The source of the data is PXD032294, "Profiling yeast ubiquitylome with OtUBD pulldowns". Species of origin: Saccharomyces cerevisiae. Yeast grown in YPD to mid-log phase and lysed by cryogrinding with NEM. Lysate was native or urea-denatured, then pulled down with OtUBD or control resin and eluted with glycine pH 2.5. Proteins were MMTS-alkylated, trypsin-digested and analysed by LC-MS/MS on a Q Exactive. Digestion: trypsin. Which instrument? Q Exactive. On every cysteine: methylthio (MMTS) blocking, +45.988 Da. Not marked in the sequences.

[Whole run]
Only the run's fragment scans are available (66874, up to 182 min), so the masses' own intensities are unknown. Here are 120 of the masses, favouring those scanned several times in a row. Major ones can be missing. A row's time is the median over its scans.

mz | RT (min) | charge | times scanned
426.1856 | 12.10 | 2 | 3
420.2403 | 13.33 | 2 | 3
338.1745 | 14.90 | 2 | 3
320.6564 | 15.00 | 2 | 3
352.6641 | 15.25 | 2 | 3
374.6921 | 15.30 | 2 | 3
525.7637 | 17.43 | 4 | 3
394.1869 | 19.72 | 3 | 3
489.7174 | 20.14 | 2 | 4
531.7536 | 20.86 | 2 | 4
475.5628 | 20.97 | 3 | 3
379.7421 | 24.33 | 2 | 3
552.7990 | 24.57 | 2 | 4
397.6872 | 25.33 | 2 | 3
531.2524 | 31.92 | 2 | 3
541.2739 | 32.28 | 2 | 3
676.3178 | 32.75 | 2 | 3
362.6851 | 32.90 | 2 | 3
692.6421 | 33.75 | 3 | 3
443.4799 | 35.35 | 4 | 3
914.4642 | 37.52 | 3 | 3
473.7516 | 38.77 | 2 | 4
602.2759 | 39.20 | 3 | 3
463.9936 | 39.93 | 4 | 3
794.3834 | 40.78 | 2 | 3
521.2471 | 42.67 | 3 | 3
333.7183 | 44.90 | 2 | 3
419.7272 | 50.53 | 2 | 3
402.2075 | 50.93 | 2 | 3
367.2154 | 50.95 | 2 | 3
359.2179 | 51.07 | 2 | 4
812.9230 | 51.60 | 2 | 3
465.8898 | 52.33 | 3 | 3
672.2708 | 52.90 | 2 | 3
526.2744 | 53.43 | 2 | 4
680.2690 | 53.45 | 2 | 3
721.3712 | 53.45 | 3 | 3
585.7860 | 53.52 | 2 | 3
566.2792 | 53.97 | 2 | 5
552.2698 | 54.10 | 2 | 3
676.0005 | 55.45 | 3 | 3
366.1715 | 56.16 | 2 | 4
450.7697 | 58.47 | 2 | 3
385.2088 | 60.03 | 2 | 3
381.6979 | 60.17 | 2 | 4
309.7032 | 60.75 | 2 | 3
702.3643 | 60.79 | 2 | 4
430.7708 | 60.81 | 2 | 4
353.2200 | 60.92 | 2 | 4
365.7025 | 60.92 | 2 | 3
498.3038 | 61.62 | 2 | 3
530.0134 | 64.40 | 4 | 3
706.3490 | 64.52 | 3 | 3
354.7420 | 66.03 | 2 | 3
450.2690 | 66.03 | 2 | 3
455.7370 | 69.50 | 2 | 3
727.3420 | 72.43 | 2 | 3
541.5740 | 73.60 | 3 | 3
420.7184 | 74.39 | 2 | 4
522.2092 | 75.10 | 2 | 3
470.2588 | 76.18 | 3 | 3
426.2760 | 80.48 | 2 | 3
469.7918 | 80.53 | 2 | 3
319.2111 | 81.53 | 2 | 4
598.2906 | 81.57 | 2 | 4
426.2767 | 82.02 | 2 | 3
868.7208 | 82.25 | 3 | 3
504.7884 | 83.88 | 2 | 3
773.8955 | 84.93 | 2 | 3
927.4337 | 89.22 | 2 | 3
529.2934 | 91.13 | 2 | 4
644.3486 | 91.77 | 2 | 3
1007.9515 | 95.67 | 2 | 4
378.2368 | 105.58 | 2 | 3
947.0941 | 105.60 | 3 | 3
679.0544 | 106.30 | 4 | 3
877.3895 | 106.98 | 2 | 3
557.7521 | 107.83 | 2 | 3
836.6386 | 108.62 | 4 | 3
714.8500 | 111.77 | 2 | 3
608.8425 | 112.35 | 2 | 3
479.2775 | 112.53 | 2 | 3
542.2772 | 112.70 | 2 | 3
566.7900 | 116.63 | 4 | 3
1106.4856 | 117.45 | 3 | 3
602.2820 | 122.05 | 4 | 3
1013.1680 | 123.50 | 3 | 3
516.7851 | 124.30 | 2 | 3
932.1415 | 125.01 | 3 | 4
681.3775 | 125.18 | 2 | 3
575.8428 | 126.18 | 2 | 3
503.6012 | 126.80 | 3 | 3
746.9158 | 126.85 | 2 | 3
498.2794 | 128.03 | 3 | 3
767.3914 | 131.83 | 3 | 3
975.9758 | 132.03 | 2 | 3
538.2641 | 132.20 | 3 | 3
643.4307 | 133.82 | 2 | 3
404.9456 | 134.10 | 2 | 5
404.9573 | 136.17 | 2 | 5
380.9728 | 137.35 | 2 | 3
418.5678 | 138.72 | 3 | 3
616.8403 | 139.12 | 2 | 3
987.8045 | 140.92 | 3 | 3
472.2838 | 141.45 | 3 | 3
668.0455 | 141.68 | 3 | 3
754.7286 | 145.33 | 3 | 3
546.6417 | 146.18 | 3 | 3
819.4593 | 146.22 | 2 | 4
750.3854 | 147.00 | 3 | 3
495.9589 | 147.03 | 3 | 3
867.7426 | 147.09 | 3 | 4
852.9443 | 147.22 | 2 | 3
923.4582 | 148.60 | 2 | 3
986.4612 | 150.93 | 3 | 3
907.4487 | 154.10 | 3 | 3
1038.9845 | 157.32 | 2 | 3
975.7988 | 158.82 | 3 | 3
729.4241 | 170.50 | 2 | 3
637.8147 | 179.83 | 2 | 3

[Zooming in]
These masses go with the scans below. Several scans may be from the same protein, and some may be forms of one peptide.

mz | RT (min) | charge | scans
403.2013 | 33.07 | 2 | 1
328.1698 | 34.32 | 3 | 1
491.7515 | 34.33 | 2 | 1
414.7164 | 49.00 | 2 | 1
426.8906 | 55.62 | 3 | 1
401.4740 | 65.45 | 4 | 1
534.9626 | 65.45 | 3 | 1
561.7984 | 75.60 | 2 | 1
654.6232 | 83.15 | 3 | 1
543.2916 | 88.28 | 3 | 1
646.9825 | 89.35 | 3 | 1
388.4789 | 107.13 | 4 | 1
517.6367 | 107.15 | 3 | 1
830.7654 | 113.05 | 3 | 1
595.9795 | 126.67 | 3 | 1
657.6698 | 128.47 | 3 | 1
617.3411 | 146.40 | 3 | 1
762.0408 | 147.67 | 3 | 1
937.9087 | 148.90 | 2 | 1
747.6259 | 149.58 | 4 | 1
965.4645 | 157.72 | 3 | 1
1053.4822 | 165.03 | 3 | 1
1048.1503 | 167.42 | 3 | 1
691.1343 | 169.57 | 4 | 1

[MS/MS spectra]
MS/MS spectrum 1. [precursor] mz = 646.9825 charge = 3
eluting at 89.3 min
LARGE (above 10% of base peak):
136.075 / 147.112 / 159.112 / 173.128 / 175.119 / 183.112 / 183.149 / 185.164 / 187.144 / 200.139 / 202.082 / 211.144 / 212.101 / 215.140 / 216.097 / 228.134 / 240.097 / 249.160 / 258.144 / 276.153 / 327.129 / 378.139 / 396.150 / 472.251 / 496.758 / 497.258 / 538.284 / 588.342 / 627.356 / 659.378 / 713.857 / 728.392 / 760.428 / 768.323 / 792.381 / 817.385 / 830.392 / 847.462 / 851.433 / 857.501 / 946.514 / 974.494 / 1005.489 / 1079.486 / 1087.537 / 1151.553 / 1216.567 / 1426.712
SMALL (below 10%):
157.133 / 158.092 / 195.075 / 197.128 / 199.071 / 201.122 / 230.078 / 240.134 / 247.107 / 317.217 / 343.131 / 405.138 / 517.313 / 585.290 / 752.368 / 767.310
Matched peaks: 147.11: y1 +K | 276.15: y2 +E | 538.28: y4 +YV | 830.39: y6 +YE | 1087.54: y8 +EK | 1216.57: y9 +E | 1426.71: y11 +PL | 713.86: y11++ | 240.10: b2 +[Gln->pyro-Glu]-QQ | 327.13: b3 +S | 258.14: y2-H2O | 396.15: b4-H2O | 212.10: a2 | 136.08: imm(Y)
Plausible peptides:
* [Gln->pyro-Glu]-QQSSVPLEEKYEYVEK (prob. 99%)

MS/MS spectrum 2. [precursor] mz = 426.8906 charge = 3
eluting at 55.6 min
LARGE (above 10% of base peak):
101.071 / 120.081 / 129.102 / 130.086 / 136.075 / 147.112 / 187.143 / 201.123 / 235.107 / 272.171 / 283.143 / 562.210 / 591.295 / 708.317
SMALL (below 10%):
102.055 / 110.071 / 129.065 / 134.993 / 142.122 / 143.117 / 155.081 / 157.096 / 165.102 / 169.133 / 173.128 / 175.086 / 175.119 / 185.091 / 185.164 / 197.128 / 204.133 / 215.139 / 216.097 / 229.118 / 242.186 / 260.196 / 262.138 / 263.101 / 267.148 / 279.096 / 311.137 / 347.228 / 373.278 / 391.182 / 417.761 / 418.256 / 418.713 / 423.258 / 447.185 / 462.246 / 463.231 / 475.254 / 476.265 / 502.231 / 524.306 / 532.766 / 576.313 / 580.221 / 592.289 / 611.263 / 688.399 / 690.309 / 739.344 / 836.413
Matched peaks: 147.11: y1 +K | 262.14: y2 +D | 391.18: y3 +E | 611.26: y5 +GY | 708.32: y6 +P | 836.41: y7 +K | 418.71: y7++ | 475.25: y8++ +I | 532.77: y9++ +D | 215.14: b2 +TL | 129.10: y1-H2O | 130.09: y1-NH3 | 690.31: y6-H2O | 197.13: b2-H2O | 187.14: a2 | 447.19: int PGYE | 562.21: int PGYED | 102.06: imm(E) | 136.08: imm(Y)
Plausible peptides:
* TLDIKPGYEDK (prob. 99%)

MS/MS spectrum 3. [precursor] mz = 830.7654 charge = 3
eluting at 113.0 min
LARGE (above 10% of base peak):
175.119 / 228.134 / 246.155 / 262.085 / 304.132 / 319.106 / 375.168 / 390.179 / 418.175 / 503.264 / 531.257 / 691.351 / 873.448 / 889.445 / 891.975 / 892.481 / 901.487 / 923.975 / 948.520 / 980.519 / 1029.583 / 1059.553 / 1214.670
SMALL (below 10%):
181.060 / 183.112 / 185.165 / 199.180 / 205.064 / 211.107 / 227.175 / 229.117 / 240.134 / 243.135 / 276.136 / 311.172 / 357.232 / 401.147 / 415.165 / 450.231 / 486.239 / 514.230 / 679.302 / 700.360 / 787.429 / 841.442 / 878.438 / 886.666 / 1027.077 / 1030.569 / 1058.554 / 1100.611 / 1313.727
Matched peaks: 175.12: y1 +R | 691.35: y6 | 901.49: y8 +PL | 1029.58: y9 +K | 1100.61: y10 +A | 1214.67: y11 +N | 1313.73: y12 +V | 787.43: y14++ +M[Oxidation]L | 873.45: y16++ +GD | 923.98: y17++ +T | 980.52: y18++ +I | 1058.55: y20++ +GV | 228.13: b2 +IN | 375.17: b3 +M[Oxidation] | 531.26: b5 +GV | 891.98: y17-CH4SO++ | 948.52: y18-CH4SO++ | 211.11: b2-NH3 | 311.17: b3-CH4SO | 415.17: b4-NH3 | 514.23: b5-NH3 | 503.26: a5 | 205.06: int M[Oxidation]G | 262.09: int NM[Oxidation] | 304.13: int M[Oxidation]GV | 319.11: int NM[Oxidation]G | 418.18: int NM[Oxidation]GV | 892.48: y17-CH4SO++ isotope
Plausible peptides:
* INM[Oxidation]GVITGDM[Oxidation]LVNAKPLPASFNR (prob. 99%)

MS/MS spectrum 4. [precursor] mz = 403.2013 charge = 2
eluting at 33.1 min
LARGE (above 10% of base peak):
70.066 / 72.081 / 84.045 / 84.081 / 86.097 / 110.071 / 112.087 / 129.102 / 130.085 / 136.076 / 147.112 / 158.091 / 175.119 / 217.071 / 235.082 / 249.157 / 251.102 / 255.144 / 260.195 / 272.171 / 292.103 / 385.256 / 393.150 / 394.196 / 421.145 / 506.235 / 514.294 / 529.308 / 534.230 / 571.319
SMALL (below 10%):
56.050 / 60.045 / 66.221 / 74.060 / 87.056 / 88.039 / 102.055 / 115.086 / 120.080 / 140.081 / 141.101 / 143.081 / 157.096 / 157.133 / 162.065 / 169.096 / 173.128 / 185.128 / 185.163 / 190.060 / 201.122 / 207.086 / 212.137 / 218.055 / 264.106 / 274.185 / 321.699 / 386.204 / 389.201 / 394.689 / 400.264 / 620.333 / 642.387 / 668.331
Matched peaks: 175.12: y1 +R | 272.17: y2 +P | 385.26: y3 +L | 514.29: y4 +E | 571.32: y5 +G | 668.33: y6 +N[Ammonia-loss] | 235.08: b2 +HN[Ammonia-loss] | 292.10: b3 +G | 421.15: b4 +E | 534.23: b5 +L | 158.09: y1-NH3 | 255.14: y2-NH3 | 217.07: b2-H2O | 218.06: b2-NH3 | 207.09: a2 | 264.11: a3 | 393.15: a4 | 506.24: a5 | 394.20: prec-H2O++ | 394.69: prec-NH3++ | 70.07: imm(P) | 84.05: imm(E-H2O) | 86.10: imm(L/I) | 102.06: imm(E) | 110.07: imm(H) | 112.09: imm(R-NH3)
Plausible peptides:
* HN[Ammonia-loss]GELPR (prob. 70%)

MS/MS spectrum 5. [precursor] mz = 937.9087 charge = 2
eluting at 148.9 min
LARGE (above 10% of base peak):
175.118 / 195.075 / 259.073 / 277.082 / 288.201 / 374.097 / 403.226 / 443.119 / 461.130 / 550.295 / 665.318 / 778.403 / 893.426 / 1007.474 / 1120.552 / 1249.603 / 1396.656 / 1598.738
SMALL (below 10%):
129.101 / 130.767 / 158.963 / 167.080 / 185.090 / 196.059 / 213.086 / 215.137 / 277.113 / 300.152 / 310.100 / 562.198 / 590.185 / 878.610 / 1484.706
Matched peaks: 175.12: y1 +R | 288.20: y2 +L | 403.23: y3 +D | 550.30: y4 +F | 665.32: y5 +D | 778.40: y6 +L | 893.43: y7 +D | 1007.47: y8 +N | 1120.55: y9 +I | 1249.60: y10 +E | 1396.66: y11 +F | 1598.74: y13 +DS | 277.08: b2 +EM[Oxidation] | 213.09: b2-CH4SO | 259.07: b2-H2O | 374.10: b3-H2O | 461.13: b4-H2O | 277.11: int FE
Plausible peptides:
* EM[Oxidation]DSFEINDLDFDLR (prob. 99%)

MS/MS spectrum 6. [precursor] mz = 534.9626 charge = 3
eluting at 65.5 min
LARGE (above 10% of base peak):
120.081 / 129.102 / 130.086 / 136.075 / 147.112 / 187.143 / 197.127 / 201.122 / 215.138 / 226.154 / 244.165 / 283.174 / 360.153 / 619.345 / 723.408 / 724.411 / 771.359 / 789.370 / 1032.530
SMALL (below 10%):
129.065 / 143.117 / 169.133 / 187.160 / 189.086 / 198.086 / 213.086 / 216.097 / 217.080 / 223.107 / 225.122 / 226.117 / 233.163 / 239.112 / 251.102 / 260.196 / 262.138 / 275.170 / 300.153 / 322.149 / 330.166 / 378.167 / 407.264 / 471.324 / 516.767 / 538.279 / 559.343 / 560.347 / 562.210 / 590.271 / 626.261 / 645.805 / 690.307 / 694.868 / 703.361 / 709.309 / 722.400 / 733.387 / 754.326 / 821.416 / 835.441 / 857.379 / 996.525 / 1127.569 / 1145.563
Against scan 2, this peptide measures about 324.22 Da heavier. Shared peaks include that scan's b2 and y1. Shifted by that mass, divided by the ion's charge: scan 2's y6 to 1032.53 (y9 here), y9++ to 694.87 (y12++ here).
Matched peaks: 147.11: y1 +K | 244.17: y2 +P | 471.32: y4 +KV | 1032.53: y9 | 516.77: y9++ | 694.87: y12++ +DIK | 215.14: b2 +TL | 330.17: b3 +D | 129.10: y1-H2O | 130.09: y1-NH3 | 226.15: y2-H2O | 197.13: b2-H2O | 187.14: a2 | 283.17: int KPG | 562.21: int PGYED | 690.31: int PGYEDK | 136.08: imm(Y)
Plausible peptides:
* TLDIKPGYEDKVPK (prob. 90%)
Further peaks fit a co-eluting peptide: YSHTHQLNPDFIK (3+), giving 251.10: b2 | 260.20: y2 | 407.26: y3 | 619.35: y5 | 626.26: b5 | 733.39: y6 | 754.33: b6

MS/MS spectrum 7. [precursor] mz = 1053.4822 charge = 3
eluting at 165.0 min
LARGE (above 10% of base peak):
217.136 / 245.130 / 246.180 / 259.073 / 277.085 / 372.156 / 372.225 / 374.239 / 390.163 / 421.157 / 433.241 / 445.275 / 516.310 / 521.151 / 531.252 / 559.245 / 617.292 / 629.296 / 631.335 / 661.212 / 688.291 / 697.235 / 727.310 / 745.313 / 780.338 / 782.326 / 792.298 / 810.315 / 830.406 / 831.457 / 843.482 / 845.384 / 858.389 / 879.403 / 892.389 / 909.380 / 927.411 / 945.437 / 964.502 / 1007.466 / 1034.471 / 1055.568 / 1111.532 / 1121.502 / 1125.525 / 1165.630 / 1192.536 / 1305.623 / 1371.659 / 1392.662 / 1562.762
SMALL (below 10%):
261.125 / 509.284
Matched peaks: 246.18: y2 +VK | 374.24: y4 +GA | 445.28: y5 +A | 516.31: y6 +A | 631.34: y7 +D | 780.34: y8 +C | 879.40: y9 +V | 1007.47: y10 +Q | 1121.50: y11 +N | 1192.54: y12 +A | 1305.62: y13 +I | 1392.66: y14 +S | 1562.76: y16 +GI | 1125.53: y23++ | 277.09: b2 +EM[Oxidation] | 390.16: b3 +L | 697.24: b6 +CSA | 810.32: b7 +L | 909.38: b8 +V | 259.07: b2-H2O | 372.16: b3-H2O | 521.15: b4-H2O | 792.30: b7-H2O | 845.38: b8-CH4SO | 782.33: a7 | 261.13: int M[Oxidation]L | 421.16: int LCSA | 559.25: int PSGPGY | 617.29: int PGYEGI
Plausible peptides:
* EM[Oxidation]LCSALVPSGPGYEGISIANQVCDAAGAVK (prob. 99%)

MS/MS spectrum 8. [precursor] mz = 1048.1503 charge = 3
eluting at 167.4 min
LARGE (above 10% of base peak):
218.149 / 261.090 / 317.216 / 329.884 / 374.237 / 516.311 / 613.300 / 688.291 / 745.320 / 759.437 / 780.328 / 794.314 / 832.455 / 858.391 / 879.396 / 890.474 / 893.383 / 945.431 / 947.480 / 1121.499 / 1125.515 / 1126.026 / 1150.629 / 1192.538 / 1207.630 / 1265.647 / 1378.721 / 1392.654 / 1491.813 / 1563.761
Relative to scan 7, the neutral mass is about 16.00 Da lighter. The peaks in common include that scan's y4, y6, y8, y9, y11, y12, y14 and y23++. Moved by the same mass: that scan's b2 to 261.09, b7 to 794.31, b8 to 893.38.
Matched peaks: 317.22: y3 +AVK | 374.24: y4 +G | 516.31: y6 +AA | 780.33: y8 +CD | 879.40: y9 +V | 1121.50: y11 +NQ | 1192.54: y12 +A | 1392.65: y14 +SI | 1125.52: y23++ | 261.09: b2 +EM | 794.31: b7 | 893.38: b8 +V | 1126.03: y23++ isotope
Plausible peptides:
* EMLCSALVPSGPGYEGISIANQVCDAAGAVK (prob. 90%)

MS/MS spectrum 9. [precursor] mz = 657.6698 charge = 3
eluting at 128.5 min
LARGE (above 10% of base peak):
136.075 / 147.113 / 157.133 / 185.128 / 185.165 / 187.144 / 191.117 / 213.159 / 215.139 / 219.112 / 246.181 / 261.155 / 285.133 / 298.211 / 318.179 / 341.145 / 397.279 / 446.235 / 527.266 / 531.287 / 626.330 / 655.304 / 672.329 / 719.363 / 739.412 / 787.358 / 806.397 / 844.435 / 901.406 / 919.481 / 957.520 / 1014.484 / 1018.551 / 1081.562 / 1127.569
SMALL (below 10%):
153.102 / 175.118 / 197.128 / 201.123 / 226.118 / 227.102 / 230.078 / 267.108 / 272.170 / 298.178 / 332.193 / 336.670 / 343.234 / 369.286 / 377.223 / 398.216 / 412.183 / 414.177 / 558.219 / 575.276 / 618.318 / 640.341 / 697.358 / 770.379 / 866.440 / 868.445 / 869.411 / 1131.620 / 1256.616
Matched peaks: 147.11: y1 +K | 261.16: y2 +N | 332.19: y3 +A | 446.24: y4 +N | 575.28: y5 +E | 672.33: y6 +P | 336.67: y6++ | 787.36: y7 +D | 901.41: y8 +N | 1014.48: y9 +L | 1127.57: y10 +I | 1256.62: y11 +E | 219.11: b2 +FA | 318.18: b3 +V | 844.44: b7 | 957.52: b8 +I | 655.30: y6-NH3 | 868.45: y15-NH3++ | 191.12: a2 | 185.17: int VI-CO | 213.16: int VI | 227.10: int PE | 230.08: int ND | 267.11: int HE | 285.13: int FH | 341.15: int PEN | 398.22: int IFH | 412.18: int PENA | 414.18: int FHE
Plausible peptides:
* FAVIFHEILNDPENANK (prob. 99%)

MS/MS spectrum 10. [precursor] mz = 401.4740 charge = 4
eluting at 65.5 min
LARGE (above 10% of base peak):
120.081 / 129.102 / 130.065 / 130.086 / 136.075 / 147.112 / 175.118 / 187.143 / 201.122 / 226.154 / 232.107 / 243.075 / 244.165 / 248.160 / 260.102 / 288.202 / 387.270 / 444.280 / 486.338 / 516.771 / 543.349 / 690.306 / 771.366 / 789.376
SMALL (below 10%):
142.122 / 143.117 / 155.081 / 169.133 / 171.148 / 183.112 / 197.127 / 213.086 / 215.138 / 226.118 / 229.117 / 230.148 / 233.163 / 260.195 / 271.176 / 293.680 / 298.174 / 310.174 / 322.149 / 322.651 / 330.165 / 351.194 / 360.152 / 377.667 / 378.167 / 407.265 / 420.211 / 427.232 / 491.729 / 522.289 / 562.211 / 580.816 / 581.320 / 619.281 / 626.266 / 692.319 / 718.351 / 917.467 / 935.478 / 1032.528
The same neutral mass as scan 6, at another charge and at about the same time. The peaks in common include scan 6's b2, b3, y1, y2, y9 and y9++.
Matched peaks: 147.11: y1 +K | 244.17: y2 +P | 293.68: y5++ +DKV | 935.48: y8 +GYE | 1032.53: y9 +P | 516.77: y9++ | 580.82: y10++ +K | 215.14: b2 +TL | 330.17: b3 +D | 129.10: y1-H2O | 130.09: y1-NH3 | 226.15: y2-H2O | 917.47: y8-H2O | 197.13: b2-H2O | 187.14: a2 | 562.21: int PGYED | 690.31: int PGYEDK | 136.08: imm(Y) | 581.32: y10++ isotope
Plausible peptides:
* TLDIKPGYEDKVPK (prob. 99%)

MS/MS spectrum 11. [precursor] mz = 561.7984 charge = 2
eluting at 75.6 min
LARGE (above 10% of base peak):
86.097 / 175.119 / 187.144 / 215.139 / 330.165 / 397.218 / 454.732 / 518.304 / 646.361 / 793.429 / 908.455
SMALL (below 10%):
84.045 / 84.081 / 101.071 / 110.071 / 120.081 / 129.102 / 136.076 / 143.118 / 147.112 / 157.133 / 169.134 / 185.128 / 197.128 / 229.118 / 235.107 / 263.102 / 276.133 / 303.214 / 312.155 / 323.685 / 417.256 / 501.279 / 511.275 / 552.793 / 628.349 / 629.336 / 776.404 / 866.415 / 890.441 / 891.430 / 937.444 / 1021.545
Matched peaks: 175.12: y1 +R | 303.21: y2 +K | 417.26: y3 +N | 518.30: y4 +T | 646.36: y5 +Q | 323.69: y5++ | 793.43: y6 +F | 397.22: y6++ | 908.46: y7 +D | 454.73: y7++ | 1021.55: y8 +L | 511.28: y8++ | 215.14: b2 +TL | 330.17: b3 +D | 501.28: y4-NH3 | 628.35: y5-H2O | 629.34: y5-NH3 | 776.40: y6-NH3 | 890.44: y7-H2O | 891.43: y7-NH3 | 197.13: b2-H2O | 312.16: b3-H2O | 187.14: a2 | 552.79: prec-H2O++ | 229.12: int LD | 235.11: int DF-CO | 263.10: int DF | 276.13: int FQ | 84.05: imm(Q-NH3) | 84.08: imm(K-NH3) | 86.10: imm(L/I) | 101.07: imm(Q) | 120.08: imm(F)
Plausible peptides:
* TLDFQTNKR (prob. 99%)

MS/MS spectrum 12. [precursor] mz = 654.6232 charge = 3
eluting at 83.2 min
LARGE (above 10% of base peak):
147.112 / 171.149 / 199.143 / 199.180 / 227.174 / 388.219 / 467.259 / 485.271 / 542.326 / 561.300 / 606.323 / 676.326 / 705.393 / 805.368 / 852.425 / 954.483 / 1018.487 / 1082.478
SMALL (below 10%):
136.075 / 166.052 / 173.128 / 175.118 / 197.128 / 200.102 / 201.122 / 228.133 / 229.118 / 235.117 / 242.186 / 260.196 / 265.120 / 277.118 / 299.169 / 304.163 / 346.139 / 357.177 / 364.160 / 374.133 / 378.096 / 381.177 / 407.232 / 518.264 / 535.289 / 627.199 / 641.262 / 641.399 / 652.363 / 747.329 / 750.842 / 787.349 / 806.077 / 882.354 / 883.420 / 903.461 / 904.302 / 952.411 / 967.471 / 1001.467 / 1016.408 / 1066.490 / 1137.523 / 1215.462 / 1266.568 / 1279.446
Matched peaks: 147.11: y1 +K | 388.22: y4 +PSG | 485.27: y5 +P | 747.33: y7 +M[Oxidation]D | 1137.52: y10 +YNI | 1266.57: y11 +E | 750.84: y13++ +PH | 882.35: y15++ +CN | 199.14: b2 +VV | 467.26: y5-H2O | 171.15: a2 | 364.16: int PHE | 641.26: int PHEYN | 136.08: imm(Y)
Plausible peptides:
* VVCNPHEYNIM[Oxidation]DPPSGK (prob. 99%)

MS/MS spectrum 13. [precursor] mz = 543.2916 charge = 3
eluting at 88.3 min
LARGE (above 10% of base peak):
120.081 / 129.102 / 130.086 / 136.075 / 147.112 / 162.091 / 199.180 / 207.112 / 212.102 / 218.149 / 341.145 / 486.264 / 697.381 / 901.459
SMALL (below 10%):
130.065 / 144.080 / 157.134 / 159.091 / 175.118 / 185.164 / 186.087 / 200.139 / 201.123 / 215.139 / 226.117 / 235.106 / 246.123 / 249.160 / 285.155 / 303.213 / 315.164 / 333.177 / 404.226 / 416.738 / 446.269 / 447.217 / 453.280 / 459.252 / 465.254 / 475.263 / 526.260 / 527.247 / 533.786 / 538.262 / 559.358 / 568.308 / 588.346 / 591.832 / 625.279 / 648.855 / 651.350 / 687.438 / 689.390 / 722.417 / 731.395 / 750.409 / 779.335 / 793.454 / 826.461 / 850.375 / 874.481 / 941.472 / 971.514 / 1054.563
Matched peaks: 147.11: y1 +K | 218.15: y2 +A | 404.23: y3 +W | 475.26: y4 +A | 588.35: y5 +I | 689.39: y6 +T | 826.46: y7 +H | 941.47: y8 +D | 1054.56: y9 +I | 591.83: y10++ +K | 648.86: y11++ +N | 697.38: y12++ +P | 465.25: y12+++ | 235.11: b2 +SF | 129.10: y1-H2O | 130.09: y1-NH3 | 200.14: y2-H2O | 201.12: y2-NH3 | 207.11: a2 | 212.10: int PN | 215.14: int TI | 453.28: int PNKI | 568.31: int PNKID | 120.08: imm(F) | 159.09: imm(W)
Plausible peptides:
* SFPNKIDHTIAWAK (prob. 99%)

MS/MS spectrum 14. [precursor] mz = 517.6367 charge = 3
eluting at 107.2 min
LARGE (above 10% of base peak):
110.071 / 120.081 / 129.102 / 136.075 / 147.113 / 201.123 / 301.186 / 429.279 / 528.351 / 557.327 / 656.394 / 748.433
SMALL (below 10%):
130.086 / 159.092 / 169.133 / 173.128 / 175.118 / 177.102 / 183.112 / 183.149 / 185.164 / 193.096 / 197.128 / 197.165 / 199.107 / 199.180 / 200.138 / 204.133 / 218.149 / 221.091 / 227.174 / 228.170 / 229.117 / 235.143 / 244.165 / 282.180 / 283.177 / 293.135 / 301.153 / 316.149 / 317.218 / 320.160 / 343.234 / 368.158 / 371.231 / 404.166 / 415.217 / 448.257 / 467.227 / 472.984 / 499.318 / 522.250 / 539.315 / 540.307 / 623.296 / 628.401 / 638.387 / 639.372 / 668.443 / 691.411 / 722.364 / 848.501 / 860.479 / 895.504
Matched peaks: 147.11: y1 +K | 204.13: y2 +G | 301.19: y3 +P | 429.28: y4 +K | 528.35: y5 +V | 691.41: y6 +Y | 748.43: y7 +G | 895.50: y8 +F | 448.26: y8++ | 557.33: b5 | 656.39: b6 +V | 860.48: b8 +FG | 129.10: y1-H2O | 130.09: y1-NH3 | 283.18: y3-H2O | 169.13: b3-H2O++ | 539.32: b5-H2O | 540.31: b5-NH3 | 638.39: b6-H2O | 639.37: b6-NH3 | 628.40: a6 | 173.13: int LS-CO | 183.11: int LS-H2O | 193.10: int GY-CO | 199.18: int LL-CO | 201.12: int LS | 221.09: int GY | 227.17: int LL | 228.17: int VK | 316.15: int LSD | 320.16: int GYV | 368.16: int FGY | 415.22: int LSDV | 467.23: int VFGY | 120.08: imm(F) | 136.08: imm(Y)
Plausible peptides:
* KLLSDVFGYVKPGK (prob. 99%)

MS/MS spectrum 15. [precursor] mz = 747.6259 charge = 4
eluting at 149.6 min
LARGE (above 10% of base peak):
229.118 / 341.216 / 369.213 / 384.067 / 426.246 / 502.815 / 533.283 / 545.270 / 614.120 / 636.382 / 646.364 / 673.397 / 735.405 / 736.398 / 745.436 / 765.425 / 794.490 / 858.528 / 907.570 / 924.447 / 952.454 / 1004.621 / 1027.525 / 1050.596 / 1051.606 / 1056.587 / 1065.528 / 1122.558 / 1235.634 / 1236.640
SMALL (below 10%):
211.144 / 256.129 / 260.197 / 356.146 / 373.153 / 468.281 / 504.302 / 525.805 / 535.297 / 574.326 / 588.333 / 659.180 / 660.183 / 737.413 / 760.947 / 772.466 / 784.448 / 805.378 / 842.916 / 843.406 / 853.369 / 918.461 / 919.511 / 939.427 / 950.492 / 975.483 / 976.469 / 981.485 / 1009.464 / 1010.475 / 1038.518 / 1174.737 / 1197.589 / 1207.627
Matched peaks: 574.33: y6 | 673.40: y7 +V | 772.47: y8 +V | 1056.59: y10 +HF | 842.92: y15++ | 924.45: y16++ +Y | 1038.52: y18++ +DI | 426.25: b4 | 636.38: b6 +PL | 765.43: b7 +E | 1027.53: b9 +FD | 805.38: b20+++ | 1010.48: b9-NH3
Plausible peptides:
* RAPTPLEFDIYNN[Deamidated]DHFHFVVAGASLR (prob. 45%)
* RAPTPLEFDIYN[Deamidated]NDHFHFVVAGASLR (prob. 40%)
The site of the modification is ambiguous.

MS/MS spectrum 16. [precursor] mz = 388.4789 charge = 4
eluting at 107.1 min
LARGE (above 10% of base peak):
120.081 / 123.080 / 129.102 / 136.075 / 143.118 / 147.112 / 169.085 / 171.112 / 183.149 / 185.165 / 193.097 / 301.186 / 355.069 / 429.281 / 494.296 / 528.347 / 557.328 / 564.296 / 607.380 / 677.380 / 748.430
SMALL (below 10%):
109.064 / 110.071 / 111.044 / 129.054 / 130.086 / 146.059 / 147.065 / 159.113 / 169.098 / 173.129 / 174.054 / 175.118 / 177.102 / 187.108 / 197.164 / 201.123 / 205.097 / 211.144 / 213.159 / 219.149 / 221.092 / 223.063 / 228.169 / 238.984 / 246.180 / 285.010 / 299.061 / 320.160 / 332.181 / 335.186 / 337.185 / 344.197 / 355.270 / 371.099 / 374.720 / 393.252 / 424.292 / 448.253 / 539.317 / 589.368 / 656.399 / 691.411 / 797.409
The same neutral mass as scan 14, at another charge and at about the same time. Shared peaks include that scan's b6, y1, y3, y4, y5, y6, y7 and y8++.
Matched peaks: 147.11: y1 +K | 301.19: y3 +PG | 429.28: y4 +K | 528.35: y5 +V | 691.41: y6 +Y | 748.43: y7 +G | 374.72: y7++ | 448.25: y8++ +F | 355.27: b3 +KLL | 557.33: b5 +SD | 656.40: b6 +V | 129.10: y1-H2O | 130.09: y1-NH3 | 187.11: y2-NH3 | 424.29: b4-H2O | 539.32: b5-H2O | 173.13: int LS-CO | 177.10: int FG-CO | 193.10: int GY-CO | 201.12: int LS | 205.10: int FG | 221.09: int GY | 228.17: int VK | 320.16: int GYV | 120.08: imm(F) | 136.08: imm(Y)
Plausible peptides:
* KLLSDVFGYVKPGK (prob. 99%)

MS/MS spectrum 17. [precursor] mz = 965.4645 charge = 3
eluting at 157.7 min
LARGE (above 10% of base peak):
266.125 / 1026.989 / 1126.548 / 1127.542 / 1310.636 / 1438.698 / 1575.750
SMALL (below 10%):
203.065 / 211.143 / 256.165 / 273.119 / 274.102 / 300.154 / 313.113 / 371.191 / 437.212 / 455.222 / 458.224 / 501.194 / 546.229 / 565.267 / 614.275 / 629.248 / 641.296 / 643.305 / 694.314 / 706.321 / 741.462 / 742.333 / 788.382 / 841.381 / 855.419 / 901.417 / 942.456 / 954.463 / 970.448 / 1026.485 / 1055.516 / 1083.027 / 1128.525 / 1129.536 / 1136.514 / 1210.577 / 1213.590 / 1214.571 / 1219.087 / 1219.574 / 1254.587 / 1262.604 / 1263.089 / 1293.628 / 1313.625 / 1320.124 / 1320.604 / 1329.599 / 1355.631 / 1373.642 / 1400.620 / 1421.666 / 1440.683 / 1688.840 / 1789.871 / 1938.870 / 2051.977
Matched peaks: 437.21: y3 +FDR | 565.27: y4 +Q | 694.31: y5 +E | 841.38: y6 +F | 954.46: y7 +L | 1055.52: y8 +T | 1126.55: y9 +A | 1213.59: y10 +S | 1310.64: y11 +P | 1438.70: y12 +Q | 1575.75: y13 +H | 788.38: y13++ | 1688.84: y14 +I | 1789.87: y15 +T | 1938.87: y16 +C | 2051.98: y17 +L | 1026.49: y17++ | 1083.03: y18++ +I | 1219.09: y21++ +GQS | 1262.60: y22++ +S | 1320.12: y23++ +D | 1355.63: y24++ +A | 256.17: b3 +ALA | 371.19: b4 +D | 458.22: b5 +S | 643.31: b7 +GQ | 273.12: y2-NH3 | 1421.67: y12-NH3 | 1210.58: y21-NH3++ | 203.07: int DS | 266.13: int HQ | 274.10: int ADS | 300.15: int LAD | 501.19: int CTIH | 1026.99: y17++ isotope | 1127.54: y9 isotope
Plausible peptides:
* ALADSGQSILCTIHQPSATLFEQFDR (prob. 99%)

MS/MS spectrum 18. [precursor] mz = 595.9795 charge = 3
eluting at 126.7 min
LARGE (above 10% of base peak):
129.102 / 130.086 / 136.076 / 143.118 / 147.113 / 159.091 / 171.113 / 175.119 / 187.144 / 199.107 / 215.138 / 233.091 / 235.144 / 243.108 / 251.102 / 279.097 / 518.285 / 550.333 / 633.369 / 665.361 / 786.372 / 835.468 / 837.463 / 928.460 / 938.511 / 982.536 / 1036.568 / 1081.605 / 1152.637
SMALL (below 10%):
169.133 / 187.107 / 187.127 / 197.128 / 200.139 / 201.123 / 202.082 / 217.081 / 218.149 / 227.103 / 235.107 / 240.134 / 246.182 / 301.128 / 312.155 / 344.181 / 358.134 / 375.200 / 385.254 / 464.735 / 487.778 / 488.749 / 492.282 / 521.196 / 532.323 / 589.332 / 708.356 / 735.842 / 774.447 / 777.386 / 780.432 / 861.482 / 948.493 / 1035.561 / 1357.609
Matched peaks: 147.11: y1 +K | 550.33: y4 +FQK | 665.36: y5 +D | 835.47: y7 +GL | 982.54: y8 +F | 1081.61: y9 +V | 1152.64: y10 +A | 633.37: y11++ +I | 279.10: b2 +YD | 521.20: b4 +NQ | 129.10: y1-H2O | 130.09: y1-NH3 | 385.25: y3-H2O | 532.32: y4-H2O | 786.37: b7-H2O | 251.10: a2 | 358.13: int DNQ | 375.20: int AVFG | 136.08: imm(Y)
Plausible peptides:
* YDNQIAVFGLDFQKK (prob. 99%)

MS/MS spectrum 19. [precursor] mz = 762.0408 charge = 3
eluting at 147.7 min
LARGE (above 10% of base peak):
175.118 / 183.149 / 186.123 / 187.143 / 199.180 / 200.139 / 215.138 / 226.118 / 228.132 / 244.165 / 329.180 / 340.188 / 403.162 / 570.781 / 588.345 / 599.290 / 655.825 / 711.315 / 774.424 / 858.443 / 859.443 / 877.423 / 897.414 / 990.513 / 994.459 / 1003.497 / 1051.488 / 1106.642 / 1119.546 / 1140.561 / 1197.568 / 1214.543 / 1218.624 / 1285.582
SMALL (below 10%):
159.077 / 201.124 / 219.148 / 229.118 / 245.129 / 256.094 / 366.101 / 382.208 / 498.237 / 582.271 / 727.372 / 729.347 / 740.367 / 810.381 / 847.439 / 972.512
Matched peaks: 175.12: y1 +R | 582.27: y4 +EMF | 711.32: y5 +E | 810.38: y6 +V | 897.41: y7 +S | 994.46: y8 +P | 1051.49: y9 +G | 1214.54: y10 +Y | 1285.58: y11 +A | 228.13: b2 +NL | 329.18: b3 +T | 382.21: b4-H2O | 200.14: a2 | 159.08: int AS | 187.14: int LT-CO | 201.12: int VE-CO | 215.14: int LT | 229.12: int VE
Plausible peptides:
* NLTAVGVDASAAYGPSVEEMFR (prob. 90%)

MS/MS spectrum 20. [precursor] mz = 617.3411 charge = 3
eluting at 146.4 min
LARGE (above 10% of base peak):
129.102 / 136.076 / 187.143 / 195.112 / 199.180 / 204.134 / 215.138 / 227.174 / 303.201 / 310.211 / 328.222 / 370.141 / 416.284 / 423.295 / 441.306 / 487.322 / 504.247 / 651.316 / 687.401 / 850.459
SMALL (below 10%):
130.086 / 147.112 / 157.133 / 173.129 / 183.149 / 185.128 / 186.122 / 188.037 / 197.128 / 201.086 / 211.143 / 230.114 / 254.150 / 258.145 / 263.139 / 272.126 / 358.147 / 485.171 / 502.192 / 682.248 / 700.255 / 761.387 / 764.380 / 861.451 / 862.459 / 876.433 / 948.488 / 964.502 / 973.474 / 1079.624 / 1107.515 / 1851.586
Matched peaks: 147.11: y1 +K | 204.13: y2 +G | 303.20: y3 +V | 416.28: y4 +L | 487.32: y5 +A | 687.40: y7 +AE | 850.46: y8 +Y | 964.50: y9 +N | 227.17: b2 +II | 328.22: b3 +T | 441.31: b4 +L | 129.10: y1-H2O | 130.09: y1-NH3 | 186.12: y2-H2O | 310.21: b3-H2O | 423.30: b4-H2O | 199.18: a2 | 157.13: int AL-CO | 185.13: int AL | 187.14: int IT-CO | 197.13: int IT-H2O | 201.09: int AE | 215.14: int IT | 136.08: imm(Y)
Plausible peptides:
* IITLLGM[Oxidation]QNYAEALVGK (prob. 99%)

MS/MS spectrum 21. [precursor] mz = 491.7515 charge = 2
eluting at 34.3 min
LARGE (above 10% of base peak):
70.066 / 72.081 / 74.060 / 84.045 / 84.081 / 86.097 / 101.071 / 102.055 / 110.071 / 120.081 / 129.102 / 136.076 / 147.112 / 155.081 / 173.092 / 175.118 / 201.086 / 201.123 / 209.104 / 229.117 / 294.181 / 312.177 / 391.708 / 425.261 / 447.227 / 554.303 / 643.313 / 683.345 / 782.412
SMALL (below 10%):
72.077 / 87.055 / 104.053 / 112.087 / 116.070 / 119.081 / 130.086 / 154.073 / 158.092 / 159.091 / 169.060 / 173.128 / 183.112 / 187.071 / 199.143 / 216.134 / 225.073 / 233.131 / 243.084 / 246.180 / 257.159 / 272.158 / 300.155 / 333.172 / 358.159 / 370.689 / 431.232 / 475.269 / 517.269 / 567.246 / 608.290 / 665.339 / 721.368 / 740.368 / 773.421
Matched peaks: 175.12: y1 +R | 312.18: y2 +H | 425.26: y3 +L | 554.30: y4 +E | 683.35: y5 +E | 782.41: y6 +V | 391.71: y6++ | 201.09: b2 +AE | 300.16: b3 +V | 158.09: y1-NH3 | 665.34: y5-H2O | 333.17: y5-H2O++ | 447.23: y7-H2O++ | 173.09: a2 | 272.16: a3 | 201.12: int EV-CO | 229.12: int EV | 358.16: int EVE | 72.08: imm(V) | 84.05: imm(E-H2O) | 86.10: imm(L/I) | 102.06: imm(E) | 110.07: imm(H) | 112.09: imm(R-NH3)
Plausible peptides:
* AEVEELHR (prob. 99%)

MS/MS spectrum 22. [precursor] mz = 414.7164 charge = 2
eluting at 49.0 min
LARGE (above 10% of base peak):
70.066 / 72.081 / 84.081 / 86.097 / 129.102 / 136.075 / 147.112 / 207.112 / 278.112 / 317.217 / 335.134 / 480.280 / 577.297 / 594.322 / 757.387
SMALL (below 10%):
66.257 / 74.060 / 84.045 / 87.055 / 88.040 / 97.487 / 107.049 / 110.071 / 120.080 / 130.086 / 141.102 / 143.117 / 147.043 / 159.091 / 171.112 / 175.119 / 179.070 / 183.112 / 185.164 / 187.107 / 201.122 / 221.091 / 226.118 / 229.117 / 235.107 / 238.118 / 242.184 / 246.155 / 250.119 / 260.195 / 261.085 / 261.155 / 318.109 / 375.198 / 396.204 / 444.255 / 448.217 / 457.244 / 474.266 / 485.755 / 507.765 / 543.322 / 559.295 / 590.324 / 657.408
Matched peaks: 147.11: y1 +K | 260.20: y2 +I | 317.22: y3 +G | 480.28: y4 +Y | 594.32: y5 +N | 757.39: y6 +Y | 235.11: b2 +AY | 129.10: y1-H2O | 130.09: y1-NH3 | 242.18: y2-H2O | 577.30: y5-NH3 | 207.11: a2 | 143.12: int GI-CO | 171.11: int GI | 221.09: int YG | 250.12: int YN-CO | 278.11: int YN | 335.13: int NYG | 448.22: int NYGI | 84.08: imm(K-NH3) | 86.10: imm(L/I) | 87.06: imm(N) | 136.08: imm(Y)
Plausible peptides:
* AYNYGIK (prob. 99%)

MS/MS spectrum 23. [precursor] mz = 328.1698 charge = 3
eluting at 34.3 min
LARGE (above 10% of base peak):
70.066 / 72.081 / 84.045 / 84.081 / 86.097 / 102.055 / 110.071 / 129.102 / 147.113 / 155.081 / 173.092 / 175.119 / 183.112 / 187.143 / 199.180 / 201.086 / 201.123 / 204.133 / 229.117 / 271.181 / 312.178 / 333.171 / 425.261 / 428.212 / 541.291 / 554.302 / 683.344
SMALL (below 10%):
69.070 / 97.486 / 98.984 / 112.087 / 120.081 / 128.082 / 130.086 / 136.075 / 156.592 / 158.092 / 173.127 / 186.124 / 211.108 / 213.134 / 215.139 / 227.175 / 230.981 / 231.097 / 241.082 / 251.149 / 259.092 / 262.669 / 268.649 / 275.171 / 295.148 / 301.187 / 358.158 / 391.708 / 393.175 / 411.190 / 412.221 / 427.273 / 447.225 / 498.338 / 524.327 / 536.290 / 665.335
The same neutral mass as scan 21, in a different charge state and at about the same time. Recurring here: that scan's b2, y1, y2, y3, y4, y5 and y6++.
Matched peaks: 175.12: y1 +R | 312.18: y2 +H | 156.59: y2++ | 425.26: y3 +L | 213.13: y3++ | 554.30: y4 +E | 683.34: y5 +E | 391.71: y6++ +V | 201.09: b2 +AE | 158.09: y1-NH3 | 295.15: y2-NH3 | 536.29: y4-H2O | 268.65: y4-H2O++ | 665.34: y5-H2O | 333.17: y5-H2O++ | 447.23: y7-H2O++ | 411.19: b4-H2O | 173.09: a2 | 201.12: int EV-CO | 211.11: int EV-H2O | 229.12: int EV | 231.10: int EE-CO | 241.08: int EE-H2O | 251.15: int LH | 259.09: int EE | 358.16: int EVE | 72.08: imm(V) | 84.05: imm(E-H2O) | 86.10: imm(L/I) | 102.06: imm(E) | 110.07: imm(H) | 112.09: imm(R-NH3)
Plausible peptides:
* AEVEELHR (prob. 99%)

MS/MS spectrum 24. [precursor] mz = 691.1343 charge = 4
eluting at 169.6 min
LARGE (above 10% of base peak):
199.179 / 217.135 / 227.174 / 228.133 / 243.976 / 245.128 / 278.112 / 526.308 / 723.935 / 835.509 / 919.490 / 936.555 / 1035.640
Matched peaks: 526.31: y4 | 835.51: y7 +PLV | 936.56: y8 +T | 1035.64: y9 +V | 723.94: y13++ | 245.13: b2 +LM | 217.14: a2 | 228.13: int VQ | 278.11: int YN
Plausible peptides:
* LMYNVSPFTYVVQALVTPLVHNKK (prob. 90%)

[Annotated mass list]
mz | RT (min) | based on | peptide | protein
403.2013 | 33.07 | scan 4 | HN[Ammonia-loss]GELPR (uncertain) | UBA1, if the peptide is right
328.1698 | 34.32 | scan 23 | AEVEELHR | PDR12
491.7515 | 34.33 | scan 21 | AEVEELHR | PDR12
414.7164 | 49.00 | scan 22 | AYNYGIK | UBA1
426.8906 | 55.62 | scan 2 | TLDIKPGYEDK | PDR12
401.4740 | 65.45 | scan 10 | TLDIKPGYEDKVPK | PDR12
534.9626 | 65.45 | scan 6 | TLDIKPGYEDKVPK | PDR12
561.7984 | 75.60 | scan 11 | TLDFQTNKR | RPS17B (or a close relative)
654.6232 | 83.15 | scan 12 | VVCNPHEYNIM[Oxidation]DPPSGK | PDR12
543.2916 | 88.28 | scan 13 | SFPNKIDHTIAWAK | UBA1
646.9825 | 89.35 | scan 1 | [Gln->pyro-Glu]-QQSSVPLEEKYEYVEK | PDR12
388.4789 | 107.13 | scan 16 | KLLSDVFGYVKPGK | PDR12
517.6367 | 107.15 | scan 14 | KLLSDVFGYVKPGK | PDR12
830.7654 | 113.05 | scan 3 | INM[Oxidation]GVITGDM[Oxidation]LVNAKPLPASFNR | PDR12
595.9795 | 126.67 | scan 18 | YDNQIAVFGLDFQKK | UBA1
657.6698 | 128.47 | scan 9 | FAVIFHEILNDPENANK | CDC14
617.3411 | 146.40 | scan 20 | IITLLGM[Oxidation]QNYAEALVGK | PDR12
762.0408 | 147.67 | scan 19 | NLTAVGVDASAAYGPSVEEMFR | PDR12
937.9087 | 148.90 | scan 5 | EM[Oxidation]DSFEINDLDFDLR | PDR12
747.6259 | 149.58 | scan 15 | RAPTPLEFDIYNN[Deamidated]DHFHFVVAGASLR (site uncertain) | UBA1
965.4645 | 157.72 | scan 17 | ALADSGQSILCTIHQPSATLFEQFDR | PDR12
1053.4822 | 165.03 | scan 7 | EM[Oxidation]LCSALVPSGPGYEGISIANQVCDAAGAVK | PDR12
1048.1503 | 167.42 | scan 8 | EMLCSALVPSGPGYEGISIANQVCDAAGAVK | PDR12
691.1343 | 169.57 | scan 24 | LMYNVSPFTYVVQALVTPLVHNKK | PDR12

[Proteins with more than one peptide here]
- Scans 1, 2, 3, 5, 6, 7, 8, 10, 12, 14, 16, 17, 19, 20, 21, 23 and 24: 13 peptides of ATP-dependent permease PDR12 (PDR12, Q02785). These scans cover residues 78-92, 118-139, 416-429, 709-739, 859-872, 895-917, 946-978, 1028-1053, 1129-1136 and 1353-1393 of its 1511 residues.
- Scans 13, 15, 18 and 22: 4 peptides of Ubiquitin-activating enzyme E1 1 (UBA1, P22515). These scans cover residues 417-431, 604-617 and 713-745 of its 1024 residues. Scan 4 may belong here too.